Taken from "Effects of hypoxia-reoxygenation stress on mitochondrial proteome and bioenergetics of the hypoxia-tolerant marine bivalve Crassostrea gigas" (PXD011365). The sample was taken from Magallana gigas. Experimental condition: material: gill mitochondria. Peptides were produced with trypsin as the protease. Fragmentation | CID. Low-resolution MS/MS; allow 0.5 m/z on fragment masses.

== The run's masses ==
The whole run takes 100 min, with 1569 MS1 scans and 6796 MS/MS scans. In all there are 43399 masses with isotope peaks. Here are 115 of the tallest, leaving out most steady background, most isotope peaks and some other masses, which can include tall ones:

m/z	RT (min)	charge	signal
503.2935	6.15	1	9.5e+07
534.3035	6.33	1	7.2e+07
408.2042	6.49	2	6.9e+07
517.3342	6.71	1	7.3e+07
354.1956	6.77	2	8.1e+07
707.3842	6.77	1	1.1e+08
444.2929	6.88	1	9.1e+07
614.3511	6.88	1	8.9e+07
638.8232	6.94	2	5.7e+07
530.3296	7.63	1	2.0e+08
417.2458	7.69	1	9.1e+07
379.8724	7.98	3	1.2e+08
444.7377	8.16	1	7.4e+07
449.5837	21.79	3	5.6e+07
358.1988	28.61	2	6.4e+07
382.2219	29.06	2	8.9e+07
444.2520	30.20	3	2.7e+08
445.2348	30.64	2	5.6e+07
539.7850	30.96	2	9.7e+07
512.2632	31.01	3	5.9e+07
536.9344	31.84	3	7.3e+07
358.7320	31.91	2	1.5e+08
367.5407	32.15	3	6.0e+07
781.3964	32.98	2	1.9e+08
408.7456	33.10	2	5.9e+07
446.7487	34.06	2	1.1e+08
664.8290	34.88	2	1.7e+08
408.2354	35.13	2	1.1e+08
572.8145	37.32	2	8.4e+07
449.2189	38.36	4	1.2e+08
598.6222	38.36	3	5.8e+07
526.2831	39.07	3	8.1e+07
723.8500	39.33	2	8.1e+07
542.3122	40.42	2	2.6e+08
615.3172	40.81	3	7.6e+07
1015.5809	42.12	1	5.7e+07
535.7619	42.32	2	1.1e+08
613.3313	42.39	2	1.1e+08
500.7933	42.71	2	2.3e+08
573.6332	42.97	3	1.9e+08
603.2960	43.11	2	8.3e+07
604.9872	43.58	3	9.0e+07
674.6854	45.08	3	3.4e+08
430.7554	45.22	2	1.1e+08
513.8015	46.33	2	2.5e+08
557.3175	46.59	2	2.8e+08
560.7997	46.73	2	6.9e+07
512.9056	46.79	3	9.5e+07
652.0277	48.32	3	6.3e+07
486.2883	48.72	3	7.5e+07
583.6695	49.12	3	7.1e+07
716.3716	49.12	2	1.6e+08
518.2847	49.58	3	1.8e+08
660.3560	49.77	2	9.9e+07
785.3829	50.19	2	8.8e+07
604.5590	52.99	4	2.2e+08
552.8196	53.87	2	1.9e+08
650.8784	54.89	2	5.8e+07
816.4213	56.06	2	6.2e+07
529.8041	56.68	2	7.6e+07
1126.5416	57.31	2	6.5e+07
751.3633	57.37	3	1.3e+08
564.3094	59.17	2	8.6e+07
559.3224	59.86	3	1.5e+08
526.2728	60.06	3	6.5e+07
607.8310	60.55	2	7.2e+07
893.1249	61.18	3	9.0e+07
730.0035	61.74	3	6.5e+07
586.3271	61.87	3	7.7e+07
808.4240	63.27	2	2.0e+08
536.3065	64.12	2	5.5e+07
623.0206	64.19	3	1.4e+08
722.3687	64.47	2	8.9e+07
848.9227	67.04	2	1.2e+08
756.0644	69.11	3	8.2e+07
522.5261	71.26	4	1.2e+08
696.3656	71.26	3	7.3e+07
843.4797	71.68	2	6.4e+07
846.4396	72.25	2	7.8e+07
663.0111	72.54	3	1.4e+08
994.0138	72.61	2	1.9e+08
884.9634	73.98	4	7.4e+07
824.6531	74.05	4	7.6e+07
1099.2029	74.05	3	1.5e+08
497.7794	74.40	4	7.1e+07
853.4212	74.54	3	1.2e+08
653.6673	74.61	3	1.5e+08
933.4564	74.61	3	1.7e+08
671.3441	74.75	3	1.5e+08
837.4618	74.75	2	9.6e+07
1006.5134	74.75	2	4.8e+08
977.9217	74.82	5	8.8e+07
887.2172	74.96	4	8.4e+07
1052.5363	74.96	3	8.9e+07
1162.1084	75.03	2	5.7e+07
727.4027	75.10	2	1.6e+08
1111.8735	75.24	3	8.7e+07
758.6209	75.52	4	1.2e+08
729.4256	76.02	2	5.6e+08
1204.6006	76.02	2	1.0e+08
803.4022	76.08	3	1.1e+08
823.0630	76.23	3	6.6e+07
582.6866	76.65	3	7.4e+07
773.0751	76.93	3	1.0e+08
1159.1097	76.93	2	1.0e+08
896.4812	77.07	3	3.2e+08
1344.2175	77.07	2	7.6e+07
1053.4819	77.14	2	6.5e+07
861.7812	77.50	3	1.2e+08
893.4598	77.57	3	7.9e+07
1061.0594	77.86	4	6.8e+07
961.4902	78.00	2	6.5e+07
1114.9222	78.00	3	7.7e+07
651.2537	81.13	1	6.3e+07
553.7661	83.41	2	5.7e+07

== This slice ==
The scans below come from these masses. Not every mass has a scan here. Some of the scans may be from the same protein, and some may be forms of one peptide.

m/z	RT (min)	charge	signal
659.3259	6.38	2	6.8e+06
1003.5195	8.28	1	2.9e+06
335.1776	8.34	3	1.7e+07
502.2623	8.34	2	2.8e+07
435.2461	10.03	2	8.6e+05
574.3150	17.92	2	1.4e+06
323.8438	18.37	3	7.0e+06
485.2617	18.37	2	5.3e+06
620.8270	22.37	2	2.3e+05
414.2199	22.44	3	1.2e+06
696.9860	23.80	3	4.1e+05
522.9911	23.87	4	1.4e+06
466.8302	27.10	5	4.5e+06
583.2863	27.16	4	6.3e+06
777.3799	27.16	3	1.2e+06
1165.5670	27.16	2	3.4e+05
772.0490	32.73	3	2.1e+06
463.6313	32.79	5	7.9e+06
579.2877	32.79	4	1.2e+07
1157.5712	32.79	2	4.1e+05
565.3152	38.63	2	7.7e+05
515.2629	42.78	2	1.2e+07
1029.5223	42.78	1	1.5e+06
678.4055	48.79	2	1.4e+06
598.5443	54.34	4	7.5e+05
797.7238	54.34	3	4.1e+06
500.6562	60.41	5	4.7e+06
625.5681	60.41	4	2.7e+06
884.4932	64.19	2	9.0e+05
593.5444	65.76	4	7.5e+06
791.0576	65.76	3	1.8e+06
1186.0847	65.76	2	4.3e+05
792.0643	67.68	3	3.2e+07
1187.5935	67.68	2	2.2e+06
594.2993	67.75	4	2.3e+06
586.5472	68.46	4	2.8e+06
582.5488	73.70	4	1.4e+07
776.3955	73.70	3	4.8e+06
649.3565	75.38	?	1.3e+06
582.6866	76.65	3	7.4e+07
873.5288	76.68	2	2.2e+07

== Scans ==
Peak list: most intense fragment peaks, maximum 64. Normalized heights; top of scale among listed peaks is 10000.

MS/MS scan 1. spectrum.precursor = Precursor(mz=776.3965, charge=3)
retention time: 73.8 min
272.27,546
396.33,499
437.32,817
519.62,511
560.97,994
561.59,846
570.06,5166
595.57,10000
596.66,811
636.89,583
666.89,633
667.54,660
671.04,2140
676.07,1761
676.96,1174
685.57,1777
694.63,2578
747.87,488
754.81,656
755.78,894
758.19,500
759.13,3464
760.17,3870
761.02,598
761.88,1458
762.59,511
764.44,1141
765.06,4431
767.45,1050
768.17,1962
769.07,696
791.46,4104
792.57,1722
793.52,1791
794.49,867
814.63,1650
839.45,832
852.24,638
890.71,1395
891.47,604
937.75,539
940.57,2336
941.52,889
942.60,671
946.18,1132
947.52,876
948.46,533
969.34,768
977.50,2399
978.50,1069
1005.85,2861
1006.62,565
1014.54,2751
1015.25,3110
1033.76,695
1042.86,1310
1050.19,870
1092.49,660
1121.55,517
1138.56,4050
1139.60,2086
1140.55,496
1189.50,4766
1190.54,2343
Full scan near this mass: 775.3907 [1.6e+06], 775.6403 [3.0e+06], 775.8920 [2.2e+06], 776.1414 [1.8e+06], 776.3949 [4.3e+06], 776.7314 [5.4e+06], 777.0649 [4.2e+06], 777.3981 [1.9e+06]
Matched peaks:
* 791.46 = y7
* 396.33 = y7++
* 977.50 = y8
* 1092.49 = y9
* 1189.50 = y10
* 595.57 = y10++
* 694.63 = y12++
* 768.17 = y13++
* 946.18 = y16++
* 1014.54 = y17++
* 437.32 = b3
* 793.52 = b6
* 940.57 = b7
* 1138.56 = b9
* 570.06 = b9++
* 676.07 = b11++
* 1042.86 = b17++
* 636.89 = y11-H2O++
* 685.57 = y12-H2O++
* 759.13 = y13-H2O++
* 560.97 = b9-H2O++
* 666.89 = b11-H2O++
* 760.17 = b12-H2O++
* 272.27 = a2
* 792.57 = y7 isotope
* 794.49 = b6 isotope
* 941.52 = b7 isotope
* 978.50 = y8 isotope
* 1139.60 = b9 isotope
* 1190.54 = y10 isotope
Proposed sequence: WIHKLDFPTPDWPMATFPK
Conf.: 99%

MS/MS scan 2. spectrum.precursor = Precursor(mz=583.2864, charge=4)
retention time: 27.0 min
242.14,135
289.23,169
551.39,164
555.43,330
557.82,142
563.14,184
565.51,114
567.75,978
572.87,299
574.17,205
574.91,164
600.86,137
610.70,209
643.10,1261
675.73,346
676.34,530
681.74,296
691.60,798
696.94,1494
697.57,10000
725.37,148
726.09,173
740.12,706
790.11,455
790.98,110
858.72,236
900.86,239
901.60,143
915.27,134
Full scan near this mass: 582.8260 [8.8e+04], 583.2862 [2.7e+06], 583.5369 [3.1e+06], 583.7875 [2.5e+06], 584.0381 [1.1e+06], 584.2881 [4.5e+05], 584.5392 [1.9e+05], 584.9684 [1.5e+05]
Matched peaks:
* 790.11 = y12++
* 858.72 = y13++
* 572.87 = y13+++
* 900.86 = b14++
* 643.10 = y15+++ or y5-NH3
Proposed sequence: LKYPLHENERENM(ox)EIENR
Conf.: 99%

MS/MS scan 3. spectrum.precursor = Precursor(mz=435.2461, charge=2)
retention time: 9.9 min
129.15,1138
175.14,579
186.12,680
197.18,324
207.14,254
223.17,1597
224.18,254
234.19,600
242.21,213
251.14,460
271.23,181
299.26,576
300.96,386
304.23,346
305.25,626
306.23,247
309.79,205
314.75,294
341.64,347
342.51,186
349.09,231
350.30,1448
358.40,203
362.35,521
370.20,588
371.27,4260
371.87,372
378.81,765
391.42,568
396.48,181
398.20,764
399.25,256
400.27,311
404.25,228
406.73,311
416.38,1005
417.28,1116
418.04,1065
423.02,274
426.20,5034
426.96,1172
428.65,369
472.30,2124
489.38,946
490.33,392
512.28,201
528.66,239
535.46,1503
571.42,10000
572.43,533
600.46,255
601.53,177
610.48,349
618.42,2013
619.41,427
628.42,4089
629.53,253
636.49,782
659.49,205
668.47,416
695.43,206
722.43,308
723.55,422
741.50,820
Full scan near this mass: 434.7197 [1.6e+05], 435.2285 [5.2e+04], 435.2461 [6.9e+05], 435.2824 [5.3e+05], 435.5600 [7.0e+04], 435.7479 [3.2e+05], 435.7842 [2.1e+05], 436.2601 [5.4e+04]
Matched peaks:
* 234.19 = y2
* 371.27 = y3
* 472.30 = y4
* 571.42 = y5
* 628.42 = y6
* 741.50 = y7
* 129.15 = b2
* 242.21 = b3
* 299.26 = b4
* 636.49 = b7
* 610.48 = y6-H2O
* 618.42 = b7-H2O
* 695.43 = a8
* 426.20 = parent-H2O++
* 572.43 = y5 isotope
* 619.41 = b7-H2O isotope
* 629.53 = y6 isotope
Proposed sequence: GALGVTHSK
Conf.: 99%

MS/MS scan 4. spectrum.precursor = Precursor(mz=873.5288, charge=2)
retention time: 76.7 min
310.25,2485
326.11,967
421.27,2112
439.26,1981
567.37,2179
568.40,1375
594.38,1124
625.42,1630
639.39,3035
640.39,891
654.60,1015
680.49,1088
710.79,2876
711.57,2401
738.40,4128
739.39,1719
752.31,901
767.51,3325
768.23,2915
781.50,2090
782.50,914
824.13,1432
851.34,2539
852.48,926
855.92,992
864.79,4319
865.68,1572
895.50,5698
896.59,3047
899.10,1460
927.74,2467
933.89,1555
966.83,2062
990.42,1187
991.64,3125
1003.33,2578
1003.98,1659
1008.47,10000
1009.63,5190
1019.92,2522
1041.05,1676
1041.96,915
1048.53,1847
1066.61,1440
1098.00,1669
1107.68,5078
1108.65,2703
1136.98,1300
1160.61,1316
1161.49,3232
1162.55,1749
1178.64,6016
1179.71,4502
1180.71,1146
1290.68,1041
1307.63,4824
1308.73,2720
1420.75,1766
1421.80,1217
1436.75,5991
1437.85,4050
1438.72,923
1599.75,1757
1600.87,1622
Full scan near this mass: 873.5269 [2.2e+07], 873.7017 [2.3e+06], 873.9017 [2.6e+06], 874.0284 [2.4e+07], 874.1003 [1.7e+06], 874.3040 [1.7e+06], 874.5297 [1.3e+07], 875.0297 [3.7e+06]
Matched peaks:
* 310.25 = y2
* 567.37 = y4
* 680.49 = y5
* 781.50 = y6
* 895.50 = y7
* 1008.47 = y8
* 1107.68 = y9
* 1178.64 = y10
* 1307.63 = y11
* 1420.75 = y12
* 767.51 = y13++
* 824.13 = y14++
* 326.11 = b3
* 639.39 = b6
* 738.40 = b7
* 851.34 = b8
* 1066.61 = b10
* 1436.75 = b13
* 1599.75 = b14
* 990.42 = y8-H2O
* 1160.61 = y10-H2O
* 421.27 = b4-H2O
* 1048.53 = b10-H2O
* 439.26 = b4 or y3
* 654.60 = y11++ or b12++
* 1290.68 = b12-NH3 or y11-NH3
* 864.79 = parent-H2O++
* 640.39 = b6 isotope
* 739.39 = b7 isotope
* 782.50 = y6 isotope
* 852.48 = b8 isotope
* 896.59 = y7 isotope
* 1009.63 = y8 isotope
* 1108.65 = y9 isotope
* 1308.73 = y11 isotope
* 1421.80 = y12 isotope
* 1437.85 = b13 isotope
* 1600.87 = b14 isotope
Proposed sequence: VLLLEAVINTIKEYK
Conf.: 99%

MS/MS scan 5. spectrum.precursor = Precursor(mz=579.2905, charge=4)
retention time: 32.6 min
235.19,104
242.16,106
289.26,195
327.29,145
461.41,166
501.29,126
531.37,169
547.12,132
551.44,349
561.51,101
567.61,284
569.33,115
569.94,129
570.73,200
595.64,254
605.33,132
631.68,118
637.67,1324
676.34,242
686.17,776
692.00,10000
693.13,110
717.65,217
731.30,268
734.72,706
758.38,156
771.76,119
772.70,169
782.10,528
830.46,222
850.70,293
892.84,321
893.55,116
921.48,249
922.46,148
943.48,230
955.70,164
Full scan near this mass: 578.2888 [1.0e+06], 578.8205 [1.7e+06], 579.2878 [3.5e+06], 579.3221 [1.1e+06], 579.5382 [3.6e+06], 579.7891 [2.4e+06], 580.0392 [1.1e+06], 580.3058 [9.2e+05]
Matched peaks:
* 717.65 = y11++
* 782.10 = y12++
* 850.70 = y13++
* 637.67 = y15+++
* 692.00 = y16+++
Proposed sequence: LKYPLHENERENMEIENR
Conf.: 99%

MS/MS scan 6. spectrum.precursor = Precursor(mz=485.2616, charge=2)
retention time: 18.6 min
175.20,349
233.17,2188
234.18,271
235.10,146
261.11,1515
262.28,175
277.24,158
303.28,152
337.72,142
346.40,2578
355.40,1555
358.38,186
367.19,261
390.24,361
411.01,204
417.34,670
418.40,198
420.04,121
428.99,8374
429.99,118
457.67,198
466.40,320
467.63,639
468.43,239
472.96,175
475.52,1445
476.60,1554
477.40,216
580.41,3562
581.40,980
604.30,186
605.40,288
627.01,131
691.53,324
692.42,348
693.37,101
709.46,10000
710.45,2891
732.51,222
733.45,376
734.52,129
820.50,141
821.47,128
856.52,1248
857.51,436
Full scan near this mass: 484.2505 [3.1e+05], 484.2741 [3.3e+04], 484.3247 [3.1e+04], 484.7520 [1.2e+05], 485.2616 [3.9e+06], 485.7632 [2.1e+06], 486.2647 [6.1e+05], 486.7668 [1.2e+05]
Matched peaks:
* 175.20 = y1
* 303.28 = y2
* 417.34 = y3
* 580.41 = y4
* 709.46 = y5
* 355.40 = y5++
* 856.52 = y6
* 428.99 = y6++
* 261.11 = b2
* 390.24 = b3
* 691.53 = y5-H2O
* 692.42 = y5-NH3
* 346.40 = y5-H2O++
* 233.17 = a2
* 476.60 = parent-H2O++
* 418.40 = y3 isotope
* 581.40 = y4 isotope
* 693.37 = y5-NH3 isotope
* 710.45 = y5 isotope
* 857.51 = y6 isotope
Proposed sequence: IFEYNKR
Conf.: 99%

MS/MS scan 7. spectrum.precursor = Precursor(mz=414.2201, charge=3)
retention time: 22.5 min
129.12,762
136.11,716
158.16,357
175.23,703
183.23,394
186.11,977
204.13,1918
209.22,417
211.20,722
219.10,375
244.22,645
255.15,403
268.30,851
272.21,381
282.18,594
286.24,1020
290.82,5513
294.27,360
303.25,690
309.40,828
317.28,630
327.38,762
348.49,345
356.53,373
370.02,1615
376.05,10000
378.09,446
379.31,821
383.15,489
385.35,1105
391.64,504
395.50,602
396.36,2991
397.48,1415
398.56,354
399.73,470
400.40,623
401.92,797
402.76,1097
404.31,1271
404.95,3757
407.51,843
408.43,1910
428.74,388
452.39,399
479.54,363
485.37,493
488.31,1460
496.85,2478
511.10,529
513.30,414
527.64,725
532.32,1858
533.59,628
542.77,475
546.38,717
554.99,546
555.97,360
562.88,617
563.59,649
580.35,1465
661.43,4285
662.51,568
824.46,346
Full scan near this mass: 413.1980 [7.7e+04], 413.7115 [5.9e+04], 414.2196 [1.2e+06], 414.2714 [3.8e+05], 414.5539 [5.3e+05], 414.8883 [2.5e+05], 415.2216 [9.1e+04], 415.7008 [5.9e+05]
Against scan 6, this peptide measures about 271.13 Da heavier. Shared peaks include that scan's y1, y2, y4 and y6++. Moved by the same mass: that scan's b2 to 532.32 (b4 here), b3 to 661.43 (b5 here).
Matched peaks:
* 175.23 = y1
* 303.25 = y2
* 580.35 = y4
* 290.82 = y4++
* 428.74 = y6++
* 485.37 = y7++
* 376.05 = y8+++
* 272.21 = b2
* 385.35 = b3
* 532.32 = b4
* 661.43 = b5
* 824.46 = b6
* 255.15 = b2-NH3
* 244.22 = a2
* 286.24 = y2-NH3 or y6+++
* 408.43 = parent-H2O+++
* 136.11 = Y immonium
* 662.51 = b5 isotope
Proposed sequence: DRIFEYNKR
Conf.: 99%

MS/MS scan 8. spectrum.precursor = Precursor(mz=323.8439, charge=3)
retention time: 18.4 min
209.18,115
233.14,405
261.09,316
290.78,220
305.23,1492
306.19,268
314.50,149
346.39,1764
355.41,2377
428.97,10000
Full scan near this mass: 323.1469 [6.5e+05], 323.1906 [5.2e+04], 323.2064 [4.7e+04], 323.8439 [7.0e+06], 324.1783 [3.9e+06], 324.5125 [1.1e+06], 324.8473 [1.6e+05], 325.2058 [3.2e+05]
Same neutral mass as scan 6, in a different charge state and at about the same time. Recurring here: scan 6's b2, y5++ and y6++.
Matched peaks:
* 290.78 = y4++
* 355.41 = y5++
* 428.97 = y6++
* 261.09 = b2
* 346.39 = y5-H2O++
* 233.14 = a2
Proposed sequence: IFEYNKR
Conf.: 99%

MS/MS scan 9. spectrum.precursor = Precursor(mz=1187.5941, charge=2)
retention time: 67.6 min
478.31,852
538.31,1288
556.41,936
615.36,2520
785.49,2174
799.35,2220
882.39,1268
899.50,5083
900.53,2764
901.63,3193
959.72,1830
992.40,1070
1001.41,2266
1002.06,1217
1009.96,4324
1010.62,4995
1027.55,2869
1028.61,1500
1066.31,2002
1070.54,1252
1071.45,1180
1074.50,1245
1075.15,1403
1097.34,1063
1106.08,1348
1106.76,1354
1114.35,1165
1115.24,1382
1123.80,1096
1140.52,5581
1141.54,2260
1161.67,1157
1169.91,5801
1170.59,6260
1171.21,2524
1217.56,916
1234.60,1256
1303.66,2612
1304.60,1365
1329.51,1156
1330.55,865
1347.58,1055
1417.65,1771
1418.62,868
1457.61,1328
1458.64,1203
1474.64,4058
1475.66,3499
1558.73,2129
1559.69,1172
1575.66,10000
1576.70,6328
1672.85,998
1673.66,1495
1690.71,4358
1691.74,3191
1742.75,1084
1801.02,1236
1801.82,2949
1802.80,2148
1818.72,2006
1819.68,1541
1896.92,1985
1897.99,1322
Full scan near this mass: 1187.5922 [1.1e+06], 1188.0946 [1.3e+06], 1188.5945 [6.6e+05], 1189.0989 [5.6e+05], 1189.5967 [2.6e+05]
Matched peaks:
* 478.31 = y4
* 615.36 = y5
* 785.49 = y7
* 899.50 = y8
* 1027.55 = y9
* 1140.52 = y10
* 1303.66 = y11
* 1417.65 = y12
* 1474.64 = y13
* 1575.66 = y14
* 1690.71 = y15
* 1818.72 = y16
* 959.72 = y17++
* 1009.96 = y18++
* 1074.50 = y19++
* 556.41 = b5
* 799.35 = b7
* 1234.60 = b11
* 1347.58 = b12
* 1896.92 = b17
* 1558.73 = y14-NH3
* 1673.66 = y15-NH3
* 1801.82 = y16-NH3
* 538.31 = b5-H2O
* 1217.56 = b11-NH3
* 1329.51 = b12-H2O
* 1742.75 = b16-NH3
* 882.39 = b8-H2O or y8-NH3
* 1457.61 = b13-H2O or y13-NH3
* 1028.61 = y9 isotope
* 1141.54 = y10 isotope
* 1304.60 = y11 isotope
* 1330.55 = b12-H2O isotope
* 1418.62 = y12 isotope
* 1559.69 = y14-NH3 isotope
* 1576.70 = y14 isotope
* 1691.74 = y15 isotope
* 1802.80 = y16-NH3 isotope
* 1819.68 = y16 isotope
* 1897.99 = b17 isotope
Proposed sequence: LLETVQDTGNYLQNGLHEMAK
Conf.: 99%

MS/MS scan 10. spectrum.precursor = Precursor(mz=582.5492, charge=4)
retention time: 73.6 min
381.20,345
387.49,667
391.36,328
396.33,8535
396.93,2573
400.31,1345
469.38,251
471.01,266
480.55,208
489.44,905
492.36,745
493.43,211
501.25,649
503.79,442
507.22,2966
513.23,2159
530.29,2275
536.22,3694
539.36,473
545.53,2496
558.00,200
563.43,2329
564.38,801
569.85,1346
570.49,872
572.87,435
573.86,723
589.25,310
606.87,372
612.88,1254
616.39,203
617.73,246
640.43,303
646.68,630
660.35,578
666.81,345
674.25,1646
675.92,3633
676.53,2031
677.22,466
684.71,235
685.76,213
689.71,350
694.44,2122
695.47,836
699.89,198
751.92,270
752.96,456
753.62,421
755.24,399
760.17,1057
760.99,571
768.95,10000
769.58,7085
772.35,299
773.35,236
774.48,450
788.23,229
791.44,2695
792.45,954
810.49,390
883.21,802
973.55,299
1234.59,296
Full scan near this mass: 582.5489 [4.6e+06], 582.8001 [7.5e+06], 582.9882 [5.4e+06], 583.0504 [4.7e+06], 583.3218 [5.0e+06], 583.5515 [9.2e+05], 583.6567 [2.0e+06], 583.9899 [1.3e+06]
The same neutral mass as scan 1, at another charge and at about the same time. Recurring here: that scan's b9++, b11++, y7 and y7++.
Matched peaks:
* 391.36 = y3
* 492.36 = y4
* 563.43 = y5
* 694.44 = y6
* 791.44 = y7
* 396.33 = y7++
* 489.44 = y8++
* 569.85 = b9++
* 675.92 = b11++
* 768.95 = b12++
* 513.23 = b12+++
* 883.21 = b14++
* 612.88 = b15+++
* 774.48 = y7-NH3
* 760.17 = b12-H2O++
* 545.53 = b13+++ or y5-H2O
* 493.43 = y4 isotope
* 564.38 = y5 isotope
* 695.47 = y6 isotope
* 792.45 = y7 isotope
Proposed sequence: WIHKLDFPTPDWPMATFPK
Conf.: 99%

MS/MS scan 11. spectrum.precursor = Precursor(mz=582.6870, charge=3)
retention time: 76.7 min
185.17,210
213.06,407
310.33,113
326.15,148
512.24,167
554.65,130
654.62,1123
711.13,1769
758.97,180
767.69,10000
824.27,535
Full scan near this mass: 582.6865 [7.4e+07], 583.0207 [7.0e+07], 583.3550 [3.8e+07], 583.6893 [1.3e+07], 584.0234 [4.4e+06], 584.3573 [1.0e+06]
The same neutral mass as scan 4, in a different charge state and at about the same time. The peaks in common include that scan's b3, y13++ and y14++.
Matched peaks:
* 711.13 = y12++
* 767.69 = y13++
* 824.27 = y14++
* 213.06 = b2
* 326.15 = b3
* 185.17 = a2
* 654.62 = b12++ or y11++
Proposed sequence: VLLLEAVINTIKEYK
Conf.: 90%

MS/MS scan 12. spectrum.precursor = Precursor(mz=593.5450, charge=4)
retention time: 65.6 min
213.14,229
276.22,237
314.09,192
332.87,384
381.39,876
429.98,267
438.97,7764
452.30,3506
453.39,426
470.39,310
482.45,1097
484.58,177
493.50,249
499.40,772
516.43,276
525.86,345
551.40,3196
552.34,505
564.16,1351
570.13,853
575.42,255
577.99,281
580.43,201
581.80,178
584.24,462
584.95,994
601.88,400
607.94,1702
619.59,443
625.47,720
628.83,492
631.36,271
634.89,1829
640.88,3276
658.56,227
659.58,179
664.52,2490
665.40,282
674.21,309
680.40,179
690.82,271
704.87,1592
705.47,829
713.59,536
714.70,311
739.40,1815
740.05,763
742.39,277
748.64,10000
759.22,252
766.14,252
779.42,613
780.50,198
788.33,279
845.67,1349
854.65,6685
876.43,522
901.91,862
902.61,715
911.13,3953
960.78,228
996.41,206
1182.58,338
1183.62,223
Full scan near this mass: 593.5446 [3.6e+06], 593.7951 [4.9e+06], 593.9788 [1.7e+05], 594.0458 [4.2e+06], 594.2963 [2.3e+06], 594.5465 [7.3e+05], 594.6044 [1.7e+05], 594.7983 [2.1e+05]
Matched peaks:
* 381.39 = y3
* 452.30 = y4
* 551.40 = y5
* 276.22 = y5++
* 664.52 = y6
* 332.87 = y6++
* 779.42 = y7
* 876.43 = y8
* 438.97 = y8++
* 482.45 = y9++
* 1182.58 = b9
* 704.87 = b11++
* 748.64 = b12++
* 854.65 = b14++
* 570.13 = b14+++
* 911.13 = b15++
* 607.94 = b15+++
* 631.36 = b10-H2O++
* 739.40 = b12-H2O++
* 845.67 = b14-H2O++
* 901.91 = b15-H2O++
* 453.39 = y4 isotope
* 552.34 = y5 isotope
* 665.40 = y6 isotope
* 780.50 = y7 isotope
* 1183.62 = b9 isotope
Proposed sequence: FWAHEHFNLPESPDIVAFSK
Conf.: 99%

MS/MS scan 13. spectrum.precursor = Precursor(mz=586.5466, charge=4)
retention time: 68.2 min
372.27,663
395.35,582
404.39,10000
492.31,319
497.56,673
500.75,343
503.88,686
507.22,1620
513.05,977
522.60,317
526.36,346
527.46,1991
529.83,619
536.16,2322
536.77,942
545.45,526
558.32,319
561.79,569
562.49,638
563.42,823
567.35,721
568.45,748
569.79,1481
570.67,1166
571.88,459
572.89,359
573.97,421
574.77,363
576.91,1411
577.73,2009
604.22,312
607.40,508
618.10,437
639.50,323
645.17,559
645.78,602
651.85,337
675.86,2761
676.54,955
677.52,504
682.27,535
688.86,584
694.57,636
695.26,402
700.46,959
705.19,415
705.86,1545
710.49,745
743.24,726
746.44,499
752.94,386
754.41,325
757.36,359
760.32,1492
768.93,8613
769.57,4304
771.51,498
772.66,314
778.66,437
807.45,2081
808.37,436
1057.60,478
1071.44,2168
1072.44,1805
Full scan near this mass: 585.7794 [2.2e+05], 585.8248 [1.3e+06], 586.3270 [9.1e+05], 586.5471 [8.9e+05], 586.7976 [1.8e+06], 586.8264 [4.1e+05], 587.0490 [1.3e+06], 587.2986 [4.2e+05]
Relative to scan 10, the neutral mass is about 15.99 Da heavier. Recurring here: that scan's b9++, b11++, b12++, b12+++, y4 and y5. Shifted by that mass, divided by the ion's charge: that scan's y6 to 710.49, y7 to 807.45, y7++ to 404.39.
Matched peaks:
* 492.31 = y4
* 563.42 = y5
* 710.49 = y6
* 807.45 = y7
* 404.39 = y7++
* 569.79 = b9++
* 675.86 = b11++
* 768.93 = b12++
* 513.05 = b12+++
* 808.37 = y7 isotope
Proposed sequence: WIHKLDFPTPDWPM(ox)ATFPK
Conf.: 99%

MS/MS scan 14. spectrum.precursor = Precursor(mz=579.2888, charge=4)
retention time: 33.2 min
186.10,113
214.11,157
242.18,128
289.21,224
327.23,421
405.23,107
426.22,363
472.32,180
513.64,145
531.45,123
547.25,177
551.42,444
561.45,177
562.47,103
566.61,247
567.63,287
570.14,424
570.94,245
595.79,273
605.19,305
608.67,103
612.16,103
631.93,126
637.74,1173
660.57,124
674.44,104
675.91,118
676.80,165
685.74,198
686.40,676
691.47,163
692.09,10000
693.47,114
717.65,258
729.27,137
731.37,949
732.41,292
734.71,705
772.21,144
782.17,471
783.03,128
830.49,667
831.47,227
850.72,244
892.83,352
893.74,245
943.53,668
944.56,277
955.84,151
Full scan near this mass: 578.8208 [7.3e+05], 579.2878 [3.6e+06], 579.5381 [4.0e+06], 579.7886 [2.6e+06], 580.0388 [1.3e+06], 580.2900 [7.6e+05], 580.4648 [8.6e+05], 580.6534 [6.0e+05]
Same precursor as scan 5. The peaks in common include that scan's y11++, y12++, y13++, y15+++ and y16+++.
Matched peaks:
* 289.21 = y2
* 595.79 = y9++
* 717.65 = y11++
* 782.17 = y12++
* 850.72 = y13++
* 605.19 = y14+++
* 637.74 = y15+++
* 692.09 = y16+++
Proposed sequence: LKYPLHENERENMEIENR
Conf.: 99%

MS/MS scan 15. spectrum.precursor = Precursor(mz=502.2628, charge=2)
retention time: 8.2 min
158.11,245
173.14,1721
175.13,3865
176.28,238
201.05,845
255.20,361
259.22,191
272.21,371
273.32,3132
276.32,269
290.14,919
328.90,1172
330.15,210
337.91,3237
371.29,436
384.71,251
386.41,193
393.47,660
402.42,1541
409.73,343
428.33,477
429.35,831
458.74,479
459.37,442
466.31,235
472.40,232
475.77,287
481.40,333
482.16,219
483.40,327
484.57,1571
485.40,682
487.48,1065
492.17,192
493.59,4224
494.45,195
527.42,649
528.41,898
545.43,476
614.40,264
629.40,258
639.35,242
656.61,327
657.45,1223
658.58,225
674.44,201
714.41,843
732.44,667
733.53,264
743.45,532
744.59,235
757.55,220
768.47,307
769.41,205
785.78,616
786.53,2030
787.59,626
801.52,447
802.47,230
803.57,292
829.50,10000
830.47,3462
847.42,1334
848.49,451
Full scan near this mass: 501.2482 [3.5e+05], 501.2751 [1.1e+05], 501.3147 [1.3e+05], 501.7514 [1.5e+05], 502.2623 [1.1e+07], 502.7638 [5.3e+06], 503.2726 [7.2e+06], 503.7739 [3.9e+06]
Matched peaks:
* 175.13 = y1
* 290.14 = y2
* 273.32 = y4++
* 674.44 = y5
* 337.91 = y5++
* 402.42 = y6++
* 458.74 = y7++
* 201.05 = b2
* 330.15 = b3
* 714.41 = b6
* 829.50 = b7
* 158.11 = y1-NH3
* 272.21 = y2-H2O
* 428.33 = y3-H2O
* 328.90 = y5-H2O++
* 173.14 = a2
* 493.59 = parent-H2O++
* 830.47 = b7 isotope
Proposed sequence: SLEEVRDR
Conf.: 99%

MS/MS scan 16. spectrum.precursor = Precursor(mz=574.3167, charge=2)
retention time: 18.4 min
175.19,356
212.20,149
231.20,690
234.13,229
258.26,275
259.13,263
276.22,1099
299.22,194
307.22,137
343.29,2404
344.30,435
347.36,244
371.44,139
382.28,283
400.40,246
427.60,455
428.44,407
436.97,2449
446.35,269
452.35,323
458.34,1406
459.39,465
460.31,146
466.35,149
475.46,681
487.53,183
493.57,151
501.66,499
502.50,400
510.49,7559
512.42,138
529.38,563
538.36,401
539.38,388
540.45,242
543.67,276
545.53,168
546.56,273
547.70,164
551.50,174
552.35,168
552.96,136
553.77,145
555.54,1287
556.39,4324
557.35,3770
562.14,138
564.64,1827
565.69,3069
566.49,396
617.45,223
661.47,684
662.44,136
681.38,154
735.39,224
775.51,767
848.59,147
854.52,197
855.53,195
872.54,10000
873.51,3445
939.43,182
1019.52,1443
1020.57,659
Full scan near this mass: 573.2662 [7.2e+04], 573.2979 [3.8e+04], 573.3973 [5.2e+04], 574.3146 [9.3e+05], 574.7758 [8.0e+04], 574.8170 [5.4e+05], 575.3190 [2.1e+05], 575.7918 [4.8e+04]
Matched peaks:
* 175.19 = y1
* 475.46 = y4
* 661.47 = y6
* 775.51 = y7
* 872.54 = y8
* 436.97 = y8++
* 1019.52 = y9
* 510.49 = y9++
* 276.22 = b2
* 458.34 = y4-NH3
* 258.26 = b2-H2O
* 556.39 = b5-H2O
* 565.69 = parent-H2O++
* 662.44 = y6 isotope
* 873.51 = y8 isotope
* 1020.57 = y9 isotope
Proposed sequence: KFPNSVSNVR
Conf.: 99%

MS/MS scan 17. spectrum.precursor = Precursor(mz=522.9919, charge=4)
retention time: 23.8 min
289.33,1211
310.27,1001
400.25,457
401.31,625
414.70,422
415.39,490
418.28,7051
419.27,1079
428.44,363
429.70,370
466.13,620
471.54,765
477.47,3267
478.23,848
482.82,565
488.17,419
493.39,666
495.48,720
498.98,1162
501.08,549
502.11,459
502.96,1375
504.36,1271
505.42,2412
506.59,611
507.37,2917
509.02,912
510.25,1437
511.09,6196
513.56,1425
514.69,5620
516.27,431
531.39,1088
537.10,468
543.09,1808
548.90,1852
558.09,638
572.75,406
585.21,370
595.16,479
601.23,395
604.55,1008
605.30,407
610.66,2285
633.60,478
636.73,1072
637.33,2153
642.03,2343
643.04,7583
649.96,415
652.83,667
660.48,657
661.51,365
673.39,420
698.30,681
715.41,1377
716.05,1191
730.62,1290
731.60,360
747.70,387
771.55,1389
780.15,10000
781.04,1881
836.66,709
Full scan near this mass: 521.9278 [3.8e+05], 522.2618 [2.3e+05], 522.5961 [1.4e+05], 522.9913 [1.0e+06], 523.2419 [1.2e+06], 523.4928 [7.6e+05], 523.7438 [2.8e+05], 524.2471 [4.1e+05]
Matched peaks:
* 289.33 = y2
* 418.28 = y3
* 531.39 = y4
* 660.48 = y5
* 610.66 = y14+++
* 643.04 = y15+++
* 642.03 = b10++
* 715.41 = b11++
* 477.47 = b11+++
* 780.15 = b12++
* 400.25 = y3-H2O
* 419.27 = y3 isotope
* 661.51 = y5 isotope
Proposed sequence: YPLHENERENM(ox)EIENR
Conf.: 99%

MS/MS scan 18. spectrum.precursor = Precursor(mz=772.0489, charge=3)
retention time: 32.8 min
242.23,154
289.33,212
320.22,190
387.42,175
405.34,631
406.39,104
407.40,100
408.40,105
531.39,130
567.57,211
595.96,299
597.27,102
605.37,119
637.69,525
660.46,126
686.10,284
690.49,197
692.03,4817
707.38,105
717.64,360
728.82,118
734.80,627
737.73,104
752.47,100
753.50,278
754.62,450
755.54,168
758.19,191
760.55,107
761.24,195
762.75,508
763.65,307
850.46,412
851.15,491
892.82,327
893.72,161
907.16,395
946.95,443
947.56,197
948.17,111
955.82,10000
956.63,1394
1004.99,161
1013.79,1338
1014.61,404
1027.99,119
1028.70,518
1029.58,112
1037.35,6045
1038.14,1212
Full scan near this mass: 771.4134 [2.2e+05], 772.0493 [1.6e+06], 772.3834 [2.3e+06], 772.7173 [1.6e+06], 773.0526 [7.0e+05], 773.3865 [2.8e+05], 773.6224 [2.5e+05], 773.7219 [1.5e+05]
Same neutral mass as scan 14, at another charge and at about the same time. Shared peaks include that scan's y2, y9++, y11++, y13++ and y16+++.
Matched peaks:
* 289.33 = y2
* 595.96 = y9++
* 717.64 = y11++
* 850.46 = y13++
* 567.57 = y13+++
* 907.16 = y14++
* 955.82 = y15++
* 1037.35 = y16++
* 692.03 = y16+++
* 405.34 = b3
* 1013.79 = b16++
* 753.50 = b12-H2O++
* 406.39 = b3 isotope
Proposed sequence: LKYPLHENERENMEIENR
Conf.: 99%

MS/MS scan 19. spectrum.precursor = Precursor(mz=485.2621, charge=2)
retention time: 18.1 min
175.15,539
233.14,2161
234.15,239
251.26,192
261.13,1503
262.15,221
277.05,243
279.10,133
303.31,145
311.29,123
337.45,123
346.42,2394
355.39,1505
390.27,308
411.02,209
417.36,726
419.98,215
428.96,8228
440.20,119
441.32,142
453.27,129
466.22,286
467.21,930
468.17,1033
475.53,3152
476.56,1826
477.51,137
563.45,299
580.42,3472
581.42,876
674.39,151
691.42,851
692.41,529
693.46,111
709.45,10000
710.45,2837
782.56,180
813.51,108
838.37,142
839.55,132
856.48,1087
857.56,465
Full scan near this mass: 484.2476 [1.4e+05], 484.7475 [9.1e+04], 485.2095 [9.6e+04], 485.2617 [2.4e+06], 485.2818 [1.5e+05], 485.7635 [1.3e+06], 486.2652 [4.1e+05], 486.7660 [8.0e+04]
Same neutral mass as scan 8, at another charge and at about the same time. The peaks in common include that scan's b2, y5++ and y6++.
Matched peaks:
* 175.15 = y1
* 303.31 = y2
* 417.36 = y3
* 580.42 = y4
* 709.45 = y5
* 355.39 = y5++
* 856.48 = y6
* 428.96 = y6++
* 261.13 = b2
* 390.27 = b3
* 563.45 = y4-NH3
* 691.42 = y5-H2O
* 346.42 = y5-H2O++
* 419.98 = y6-H2O++
* 233.14 = a2
* 581.42 = y4 isotope
* 710.45 = y5 isotope
* 857.56 = y6 isotope
Proposed sequence: IFEYNKR
Conf.: 99%

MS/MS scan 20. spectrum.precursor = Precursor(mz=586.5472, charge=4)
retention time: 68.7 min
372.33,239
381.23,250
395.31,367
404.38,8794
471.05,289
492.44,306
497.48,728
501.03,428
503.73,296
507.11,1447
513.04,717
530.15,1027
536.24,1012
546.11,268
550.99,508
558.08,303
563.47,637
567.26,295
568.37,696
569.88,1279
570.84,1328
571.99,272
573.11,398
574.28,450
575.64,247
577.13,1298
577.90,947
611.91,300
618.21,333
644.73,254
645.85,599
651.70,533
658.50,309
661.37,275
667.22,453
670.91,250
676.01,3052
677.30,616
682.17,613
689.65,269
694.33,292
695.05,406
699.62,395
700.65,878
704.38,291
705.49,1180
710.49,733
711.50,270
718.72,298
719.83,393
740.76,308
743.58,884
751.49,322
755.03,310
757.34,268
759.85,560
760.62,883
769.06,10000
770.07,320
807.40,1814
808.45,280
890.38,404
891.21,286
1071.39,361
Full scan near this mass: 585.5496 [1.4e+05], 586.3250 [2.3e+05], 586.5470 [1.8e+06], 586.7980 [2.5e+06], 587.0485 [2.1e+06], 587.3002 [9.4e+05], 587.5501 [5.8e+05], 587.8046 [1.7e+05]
Same precursor as scan 13 and at about the same time. Recurring here: that scan's b9++, b11++, b12++, y4, y5, y6, y7 and y7++.
Matched peaks:
* 492.44 = y4
* 563.47 = y5
* 710.49 = y6
* 807.40 = y7
* 404.38 = y7++
* 569.88 = b9++
* 676.01 = b11++
* 769.06 = b12++
* 711.50 = y6 isotope
* 808.45 = y7 isotope
Proposed sequence: WIHKLDFPTPDWPM(ox)ATFPK
Conf.: 98%

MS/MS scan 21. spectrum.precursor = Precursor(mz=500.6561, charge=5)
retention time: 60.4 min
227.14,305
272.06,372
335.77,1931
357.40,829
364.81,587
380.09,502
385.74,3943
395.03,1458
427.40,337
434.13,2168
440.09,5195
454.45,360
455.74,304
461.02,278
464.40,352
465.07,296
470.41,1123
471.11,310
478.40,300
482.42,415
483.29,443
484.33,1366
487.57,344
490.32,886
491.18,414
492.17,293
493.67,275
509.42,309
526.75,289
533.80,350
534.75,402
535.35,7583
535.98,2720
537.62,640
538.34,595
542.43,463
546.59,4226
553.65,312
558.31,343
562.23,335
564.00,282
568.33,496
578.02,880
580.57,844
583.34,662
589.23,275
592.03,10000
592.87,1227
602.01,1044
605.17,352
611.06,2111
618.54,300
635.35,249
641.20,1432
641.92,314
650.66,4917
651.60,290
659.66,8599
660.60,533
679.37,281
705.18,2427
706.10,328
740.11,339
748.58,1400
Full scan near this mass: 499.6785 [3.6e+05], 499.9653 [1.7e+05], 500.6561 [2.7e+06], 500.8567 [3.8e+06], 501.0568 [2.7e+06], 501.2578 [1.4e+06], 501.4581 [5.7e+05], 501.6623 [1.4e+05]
Compared with scan 12, the neutral mass is about 128.09 Da heavier. Recurring here: that scan's b11++ and b12++. Moved by the same mass, divided by the ion's charge: that scan's y3 to 509.42 (y4 here), y4 to 580.57 (y5 here), y5 to 679.37 (y6 here), y9++ to 546.59 (y10++ here).
Matched peaks:
* 509.42 = y4
* 580.57 = y5
* 679.37 = y6
* 546.59 = y10++
* 611.06 = y11++
* 659.66 = y12++
* 440.09 = y12+++
* 535.35 = b8++
* 592.03 = b9++
* 705.18 = b11++
* 470.41 = b11+++
* 748.58 = b12++
Proposed sequence: FWAHEHFNLPESPDIVAFSKK
Conf.: 99%

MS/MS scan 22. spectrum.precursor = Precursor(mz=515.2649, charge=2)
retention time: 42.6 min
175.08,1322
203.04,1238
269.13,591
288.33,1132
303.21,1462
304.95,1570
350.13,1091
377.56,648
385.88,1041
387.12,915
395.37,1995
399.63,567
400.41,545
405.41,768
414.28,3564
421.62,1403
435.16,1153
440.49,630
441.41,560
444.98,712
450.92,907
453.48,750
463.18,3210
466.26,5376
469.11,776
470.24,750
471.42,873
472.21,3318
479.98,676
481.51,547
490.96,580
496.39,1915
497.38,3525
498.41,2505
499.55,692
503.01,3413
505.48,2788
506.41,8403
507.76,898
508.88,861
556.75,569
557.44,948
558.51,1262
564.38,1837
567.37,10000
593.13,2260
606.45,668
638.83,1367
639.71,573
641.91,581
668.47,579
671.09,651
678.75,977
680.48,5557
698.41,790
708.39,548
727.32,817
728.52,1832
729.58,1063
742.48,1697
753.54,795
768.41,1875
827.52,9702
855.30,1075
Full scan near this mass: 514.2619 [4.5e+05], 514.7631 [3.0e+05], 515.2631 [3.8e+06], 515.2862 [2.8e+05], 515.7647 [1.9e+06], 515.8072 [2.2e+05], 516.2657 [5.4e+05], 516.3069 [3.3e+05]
Matched peaks:
* 303.21 = y2
* 466.26 = y3
* 567.37 = y4
* 680.48 = y5
* 827.52 = y6
* 414.28 = y6++
* 479.98 = y7++
* 203.04 = b2
* 350.13 = b3
* 463.18 = b4
* 564.38 = b5
* 727.32 = b6
* 175.08 = y1 or a2
* 506.41 = parent-H2O++
Proposed sequence: AMFITYQR
Conf.: 99%

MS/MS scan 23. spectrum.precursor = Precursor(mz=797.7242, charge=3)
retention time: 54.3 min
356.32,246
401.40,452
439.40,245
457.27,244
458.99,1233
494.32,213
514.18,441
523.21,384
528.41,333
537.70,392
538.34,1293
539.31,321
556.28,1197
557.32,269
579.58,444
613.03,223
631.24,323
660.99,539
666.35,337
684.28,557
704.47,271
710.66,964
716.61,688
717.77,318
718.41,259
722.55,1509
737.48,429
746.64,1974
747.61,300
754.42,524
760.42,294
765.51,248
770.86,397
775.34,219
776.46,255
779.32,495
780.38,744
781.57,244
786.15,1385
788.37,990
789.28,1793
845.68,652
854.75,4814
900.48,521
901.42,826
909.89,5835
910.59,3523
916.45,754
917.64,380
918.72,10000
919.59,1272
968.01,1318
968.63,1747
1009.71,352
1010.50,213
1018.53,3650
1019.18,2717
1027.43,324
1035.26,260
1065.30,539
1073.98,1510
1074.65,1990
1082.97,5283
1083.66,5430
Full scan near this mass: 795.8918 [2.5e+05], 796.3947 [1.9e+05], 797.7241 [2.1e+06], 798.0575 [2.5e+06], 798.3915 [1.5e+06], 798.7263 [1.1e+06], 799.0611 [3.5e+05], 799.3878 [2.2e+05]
Compared with scan 9, this peptide measures about 16.98 Da heavier. The peaks in common include scan 9's b5. Moved by the same mass, divided by the ion's charge: scan 9's y8 to 916.45, y17++ to 968.01, y18++ to 1018.53, y19++ to 1082.97.
Matched peaks:
* 494.32 = y4
* 631.24 = y5
* 916.45 = y8
* 458.99 = y8++
* 660.99 = y11++
* 746.64 = y13++
* 854.75 = y15++
* 918.72 = y16++
* 968.01 = y17++
* 1018.53 = y18++
* 1082.97 = y19++
* 722.55 = y19+++
* 356.32 = b3
* 457.27 = b4
* 556.28 = b5
* 684.28 = b6
* 900.48 = b8
* 1073.98 = y19-H2O++
* 538.34 = b5-H2O
* 539.31 = b5-H2O isotope
* 557.32 = b5 isotope
* 917.64 = y8 isotope
Proposed sequence: LLETVQDTGNYLQN(deam)GLHEM(ox)AK
Conf.: 95%

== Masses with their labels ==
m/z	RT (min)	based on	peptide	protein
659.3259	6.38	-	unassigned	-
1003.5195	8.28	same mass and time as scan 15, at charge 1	SLEEVRDR	(S)-3-amino-2-methylpropionate transaminase (K1QXS3)
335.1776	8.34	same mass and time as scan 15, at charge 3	SLEEVRDR	(S)-3-amino-2-methylpropionate transaminase (K1QXS3)
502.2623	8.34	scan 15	SLEEVRDR	(S)-3-amino-2-methylpropionate transaminase (K1QXS3)
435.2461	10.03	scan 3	GALGVTHSK	(S)-3-amino-2-methylpropionate transaminase (K1QXS3)
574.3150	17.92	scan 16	KFPNSVSNVR	(S)-3-amino-2-methylpropionate transaminase (K1QXS3)
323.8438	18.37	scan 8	IFEYNKR	(S)-3-amino-2-methylpropionate transaminase (K1QXS3)
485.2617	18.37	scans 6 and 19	IFEYNKR	(S)-3-amino-2-methylpropionate transaminase (K1QXS3)
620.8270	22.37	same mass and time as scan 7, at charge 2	DRIFEYNKR	(S)-3-amino-2-methylpropionate transaminase (K1QXS3)
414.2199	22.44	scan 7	DRIFEYNKR	(S)-3-amino-2-methylpropionate transaminase (K1QXS3)
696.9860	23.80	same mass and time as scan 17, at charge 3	YPLHENERENM(ox)EIENR	(S)-3-amino-2-methylpropionate transaminase (K1QXS3)
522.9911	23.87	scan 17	YPLHENERENM(ox)EIENR	(S)-3-amino-2-methylpropionate transaminase (K1QXS3)
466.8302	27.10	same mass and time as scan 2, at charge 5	LKYPLHENERENM(ox)EIENR	(S)-3-amino-2-methylpropionate transaminase (K1QXS3)
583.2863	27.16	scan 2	LKYPLHENERENM(ox)EIENR	(S)-3-amino-2-methylpropionate transaminase (K1QXS3)
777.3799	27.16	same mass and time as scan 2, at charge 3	LKYPLHENERENM(ox)EIENR	(S)-3-amino-2-methylpropionate transaminase (K1QXS3)
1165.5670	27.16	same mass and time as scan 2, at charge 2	LKYPLHENERENM(ox)EIENR	(S)-3-amino-2-methylpropionate transaminase (K1QXS3)
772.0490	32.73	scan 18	LKYPLHENERENMEIENR	(S)-3-amino-2-methylpropionate transaminase (K1QXS3)
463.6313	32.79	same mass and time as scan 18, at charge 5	LKYPLHENERENMEIENR	(S)-3-amino-2-methylpropionate transaminase (K1QXS3)
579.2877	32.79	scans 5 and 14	LKYPLHENERENMEIENR	(S)-3-amino-2-methylpropionate transaminase (K1QXS3)
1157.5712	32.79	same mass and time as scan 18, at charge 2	LKYPLHENERENMEIENR	(S)-3-amino-2-methylpropionate transaminase (K1QXS3)
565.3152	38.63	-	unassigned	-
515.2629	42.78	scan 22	AMFITYQR	(S)-3-amino-2-methylpropionate transaminase (K1QXS3)
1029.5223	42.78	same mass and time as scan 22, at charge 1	AMFITYQR	(S)-3-amino-2-methylpropionate transaminase (K1QXS3)
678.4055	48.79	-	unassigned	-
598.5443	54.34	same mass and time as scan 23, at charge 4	LLETVQDTGNYLQN(deam)GLHEM(ox)AK	(S)-3-amino-2-methylpropionate transaminase (K1QXS3)
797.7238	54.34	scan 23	LLETVQDTGNYLQN(deam)GLHEM(ox)AK	(S)-3-amino-2-methylpropionate transaminase (K1QXS3)
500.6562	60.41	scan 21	FWAHEHFNLPESPDIVAFSKK	(S)-3-amino-2-methylpropionate transaminase (K1QXS3)
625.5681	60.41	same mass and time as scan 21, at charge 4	FWAHEHFNLPESPDIVAFSKK	(S)-3-amino-2-methylpropionate transaminase (K1QXS3)
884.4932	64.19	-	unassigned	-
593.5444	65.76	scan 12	FWAHEHFNLPESPDIVAFSK	(S)-3-amino-2-methylpropionate transaminase (K1QXS3)
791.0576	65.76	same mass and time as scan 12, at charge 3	FWAHEHFNLPESPDIVAFSK	(S)-3-amino-2-methylpropionate transaminase (K1QXS3)
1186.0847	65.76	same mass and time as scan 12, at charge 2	FWAHEHFNLPESPDIVAFSK	(S)-3-amino-2-methylpropionate transaminase (K1QXS3)
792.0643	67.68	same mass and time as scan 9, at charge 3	LLETVQDTGNYLQNGLHEMAK	(S)-3-amino-2-methylpropionate transaminase (K1QXS3)
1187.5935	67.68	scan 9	LLETVQDTGNYLQNGLHEMAK	(S)-3-amino-2-methylpropionate transaminase (K1QXS3)
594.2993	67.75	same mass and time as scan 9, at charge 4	LLETVQDTGNYLQNGLHEMAK	(S)-3-amino-2-methylpropionate transaminase (K1QXS3)
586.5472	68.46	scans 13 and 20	WIHKLDFPTPDWPM(ox)ATFPK	(S)-3-amino-2-methylpropionate transaminase (K1QXS3)
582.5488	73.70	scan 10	WIHKLDFPTPDWPMATFPK	(S)-3-amino-2-methylpropionate transaminase (K1QXS3)
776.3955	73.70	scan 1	WIHKLDFPTPDWPMATFPK	(S)-3-amino-2-methylpropionate transaminase (K1QXS3)
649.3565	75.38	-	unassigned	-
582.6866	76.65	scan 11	VLLLEAVINTIKEYK	(S)-3-amino-2-methylpropionate transaminase (K1QXS3)
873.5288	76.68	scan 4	VLLLEAVINTIKEYK	(S)-3-amino-2-methylpropionate transaminase (K1QXS3)

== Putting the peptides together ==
- Scans 1, 2, 3, 4, 5, 6, 7, 8, 9, 10, 11, 12, 13, 14, 15, 16, 17, 18, 19, 20, 21, 22 and 23: 13 peptides of (S)-3-amino-2-methylpropionate transaminase (CGI_10025808, K1QXS3, Magallana gigas). These scans cover residues 116-123, 165-225, 280-300 and 331-376 of its 443 residues.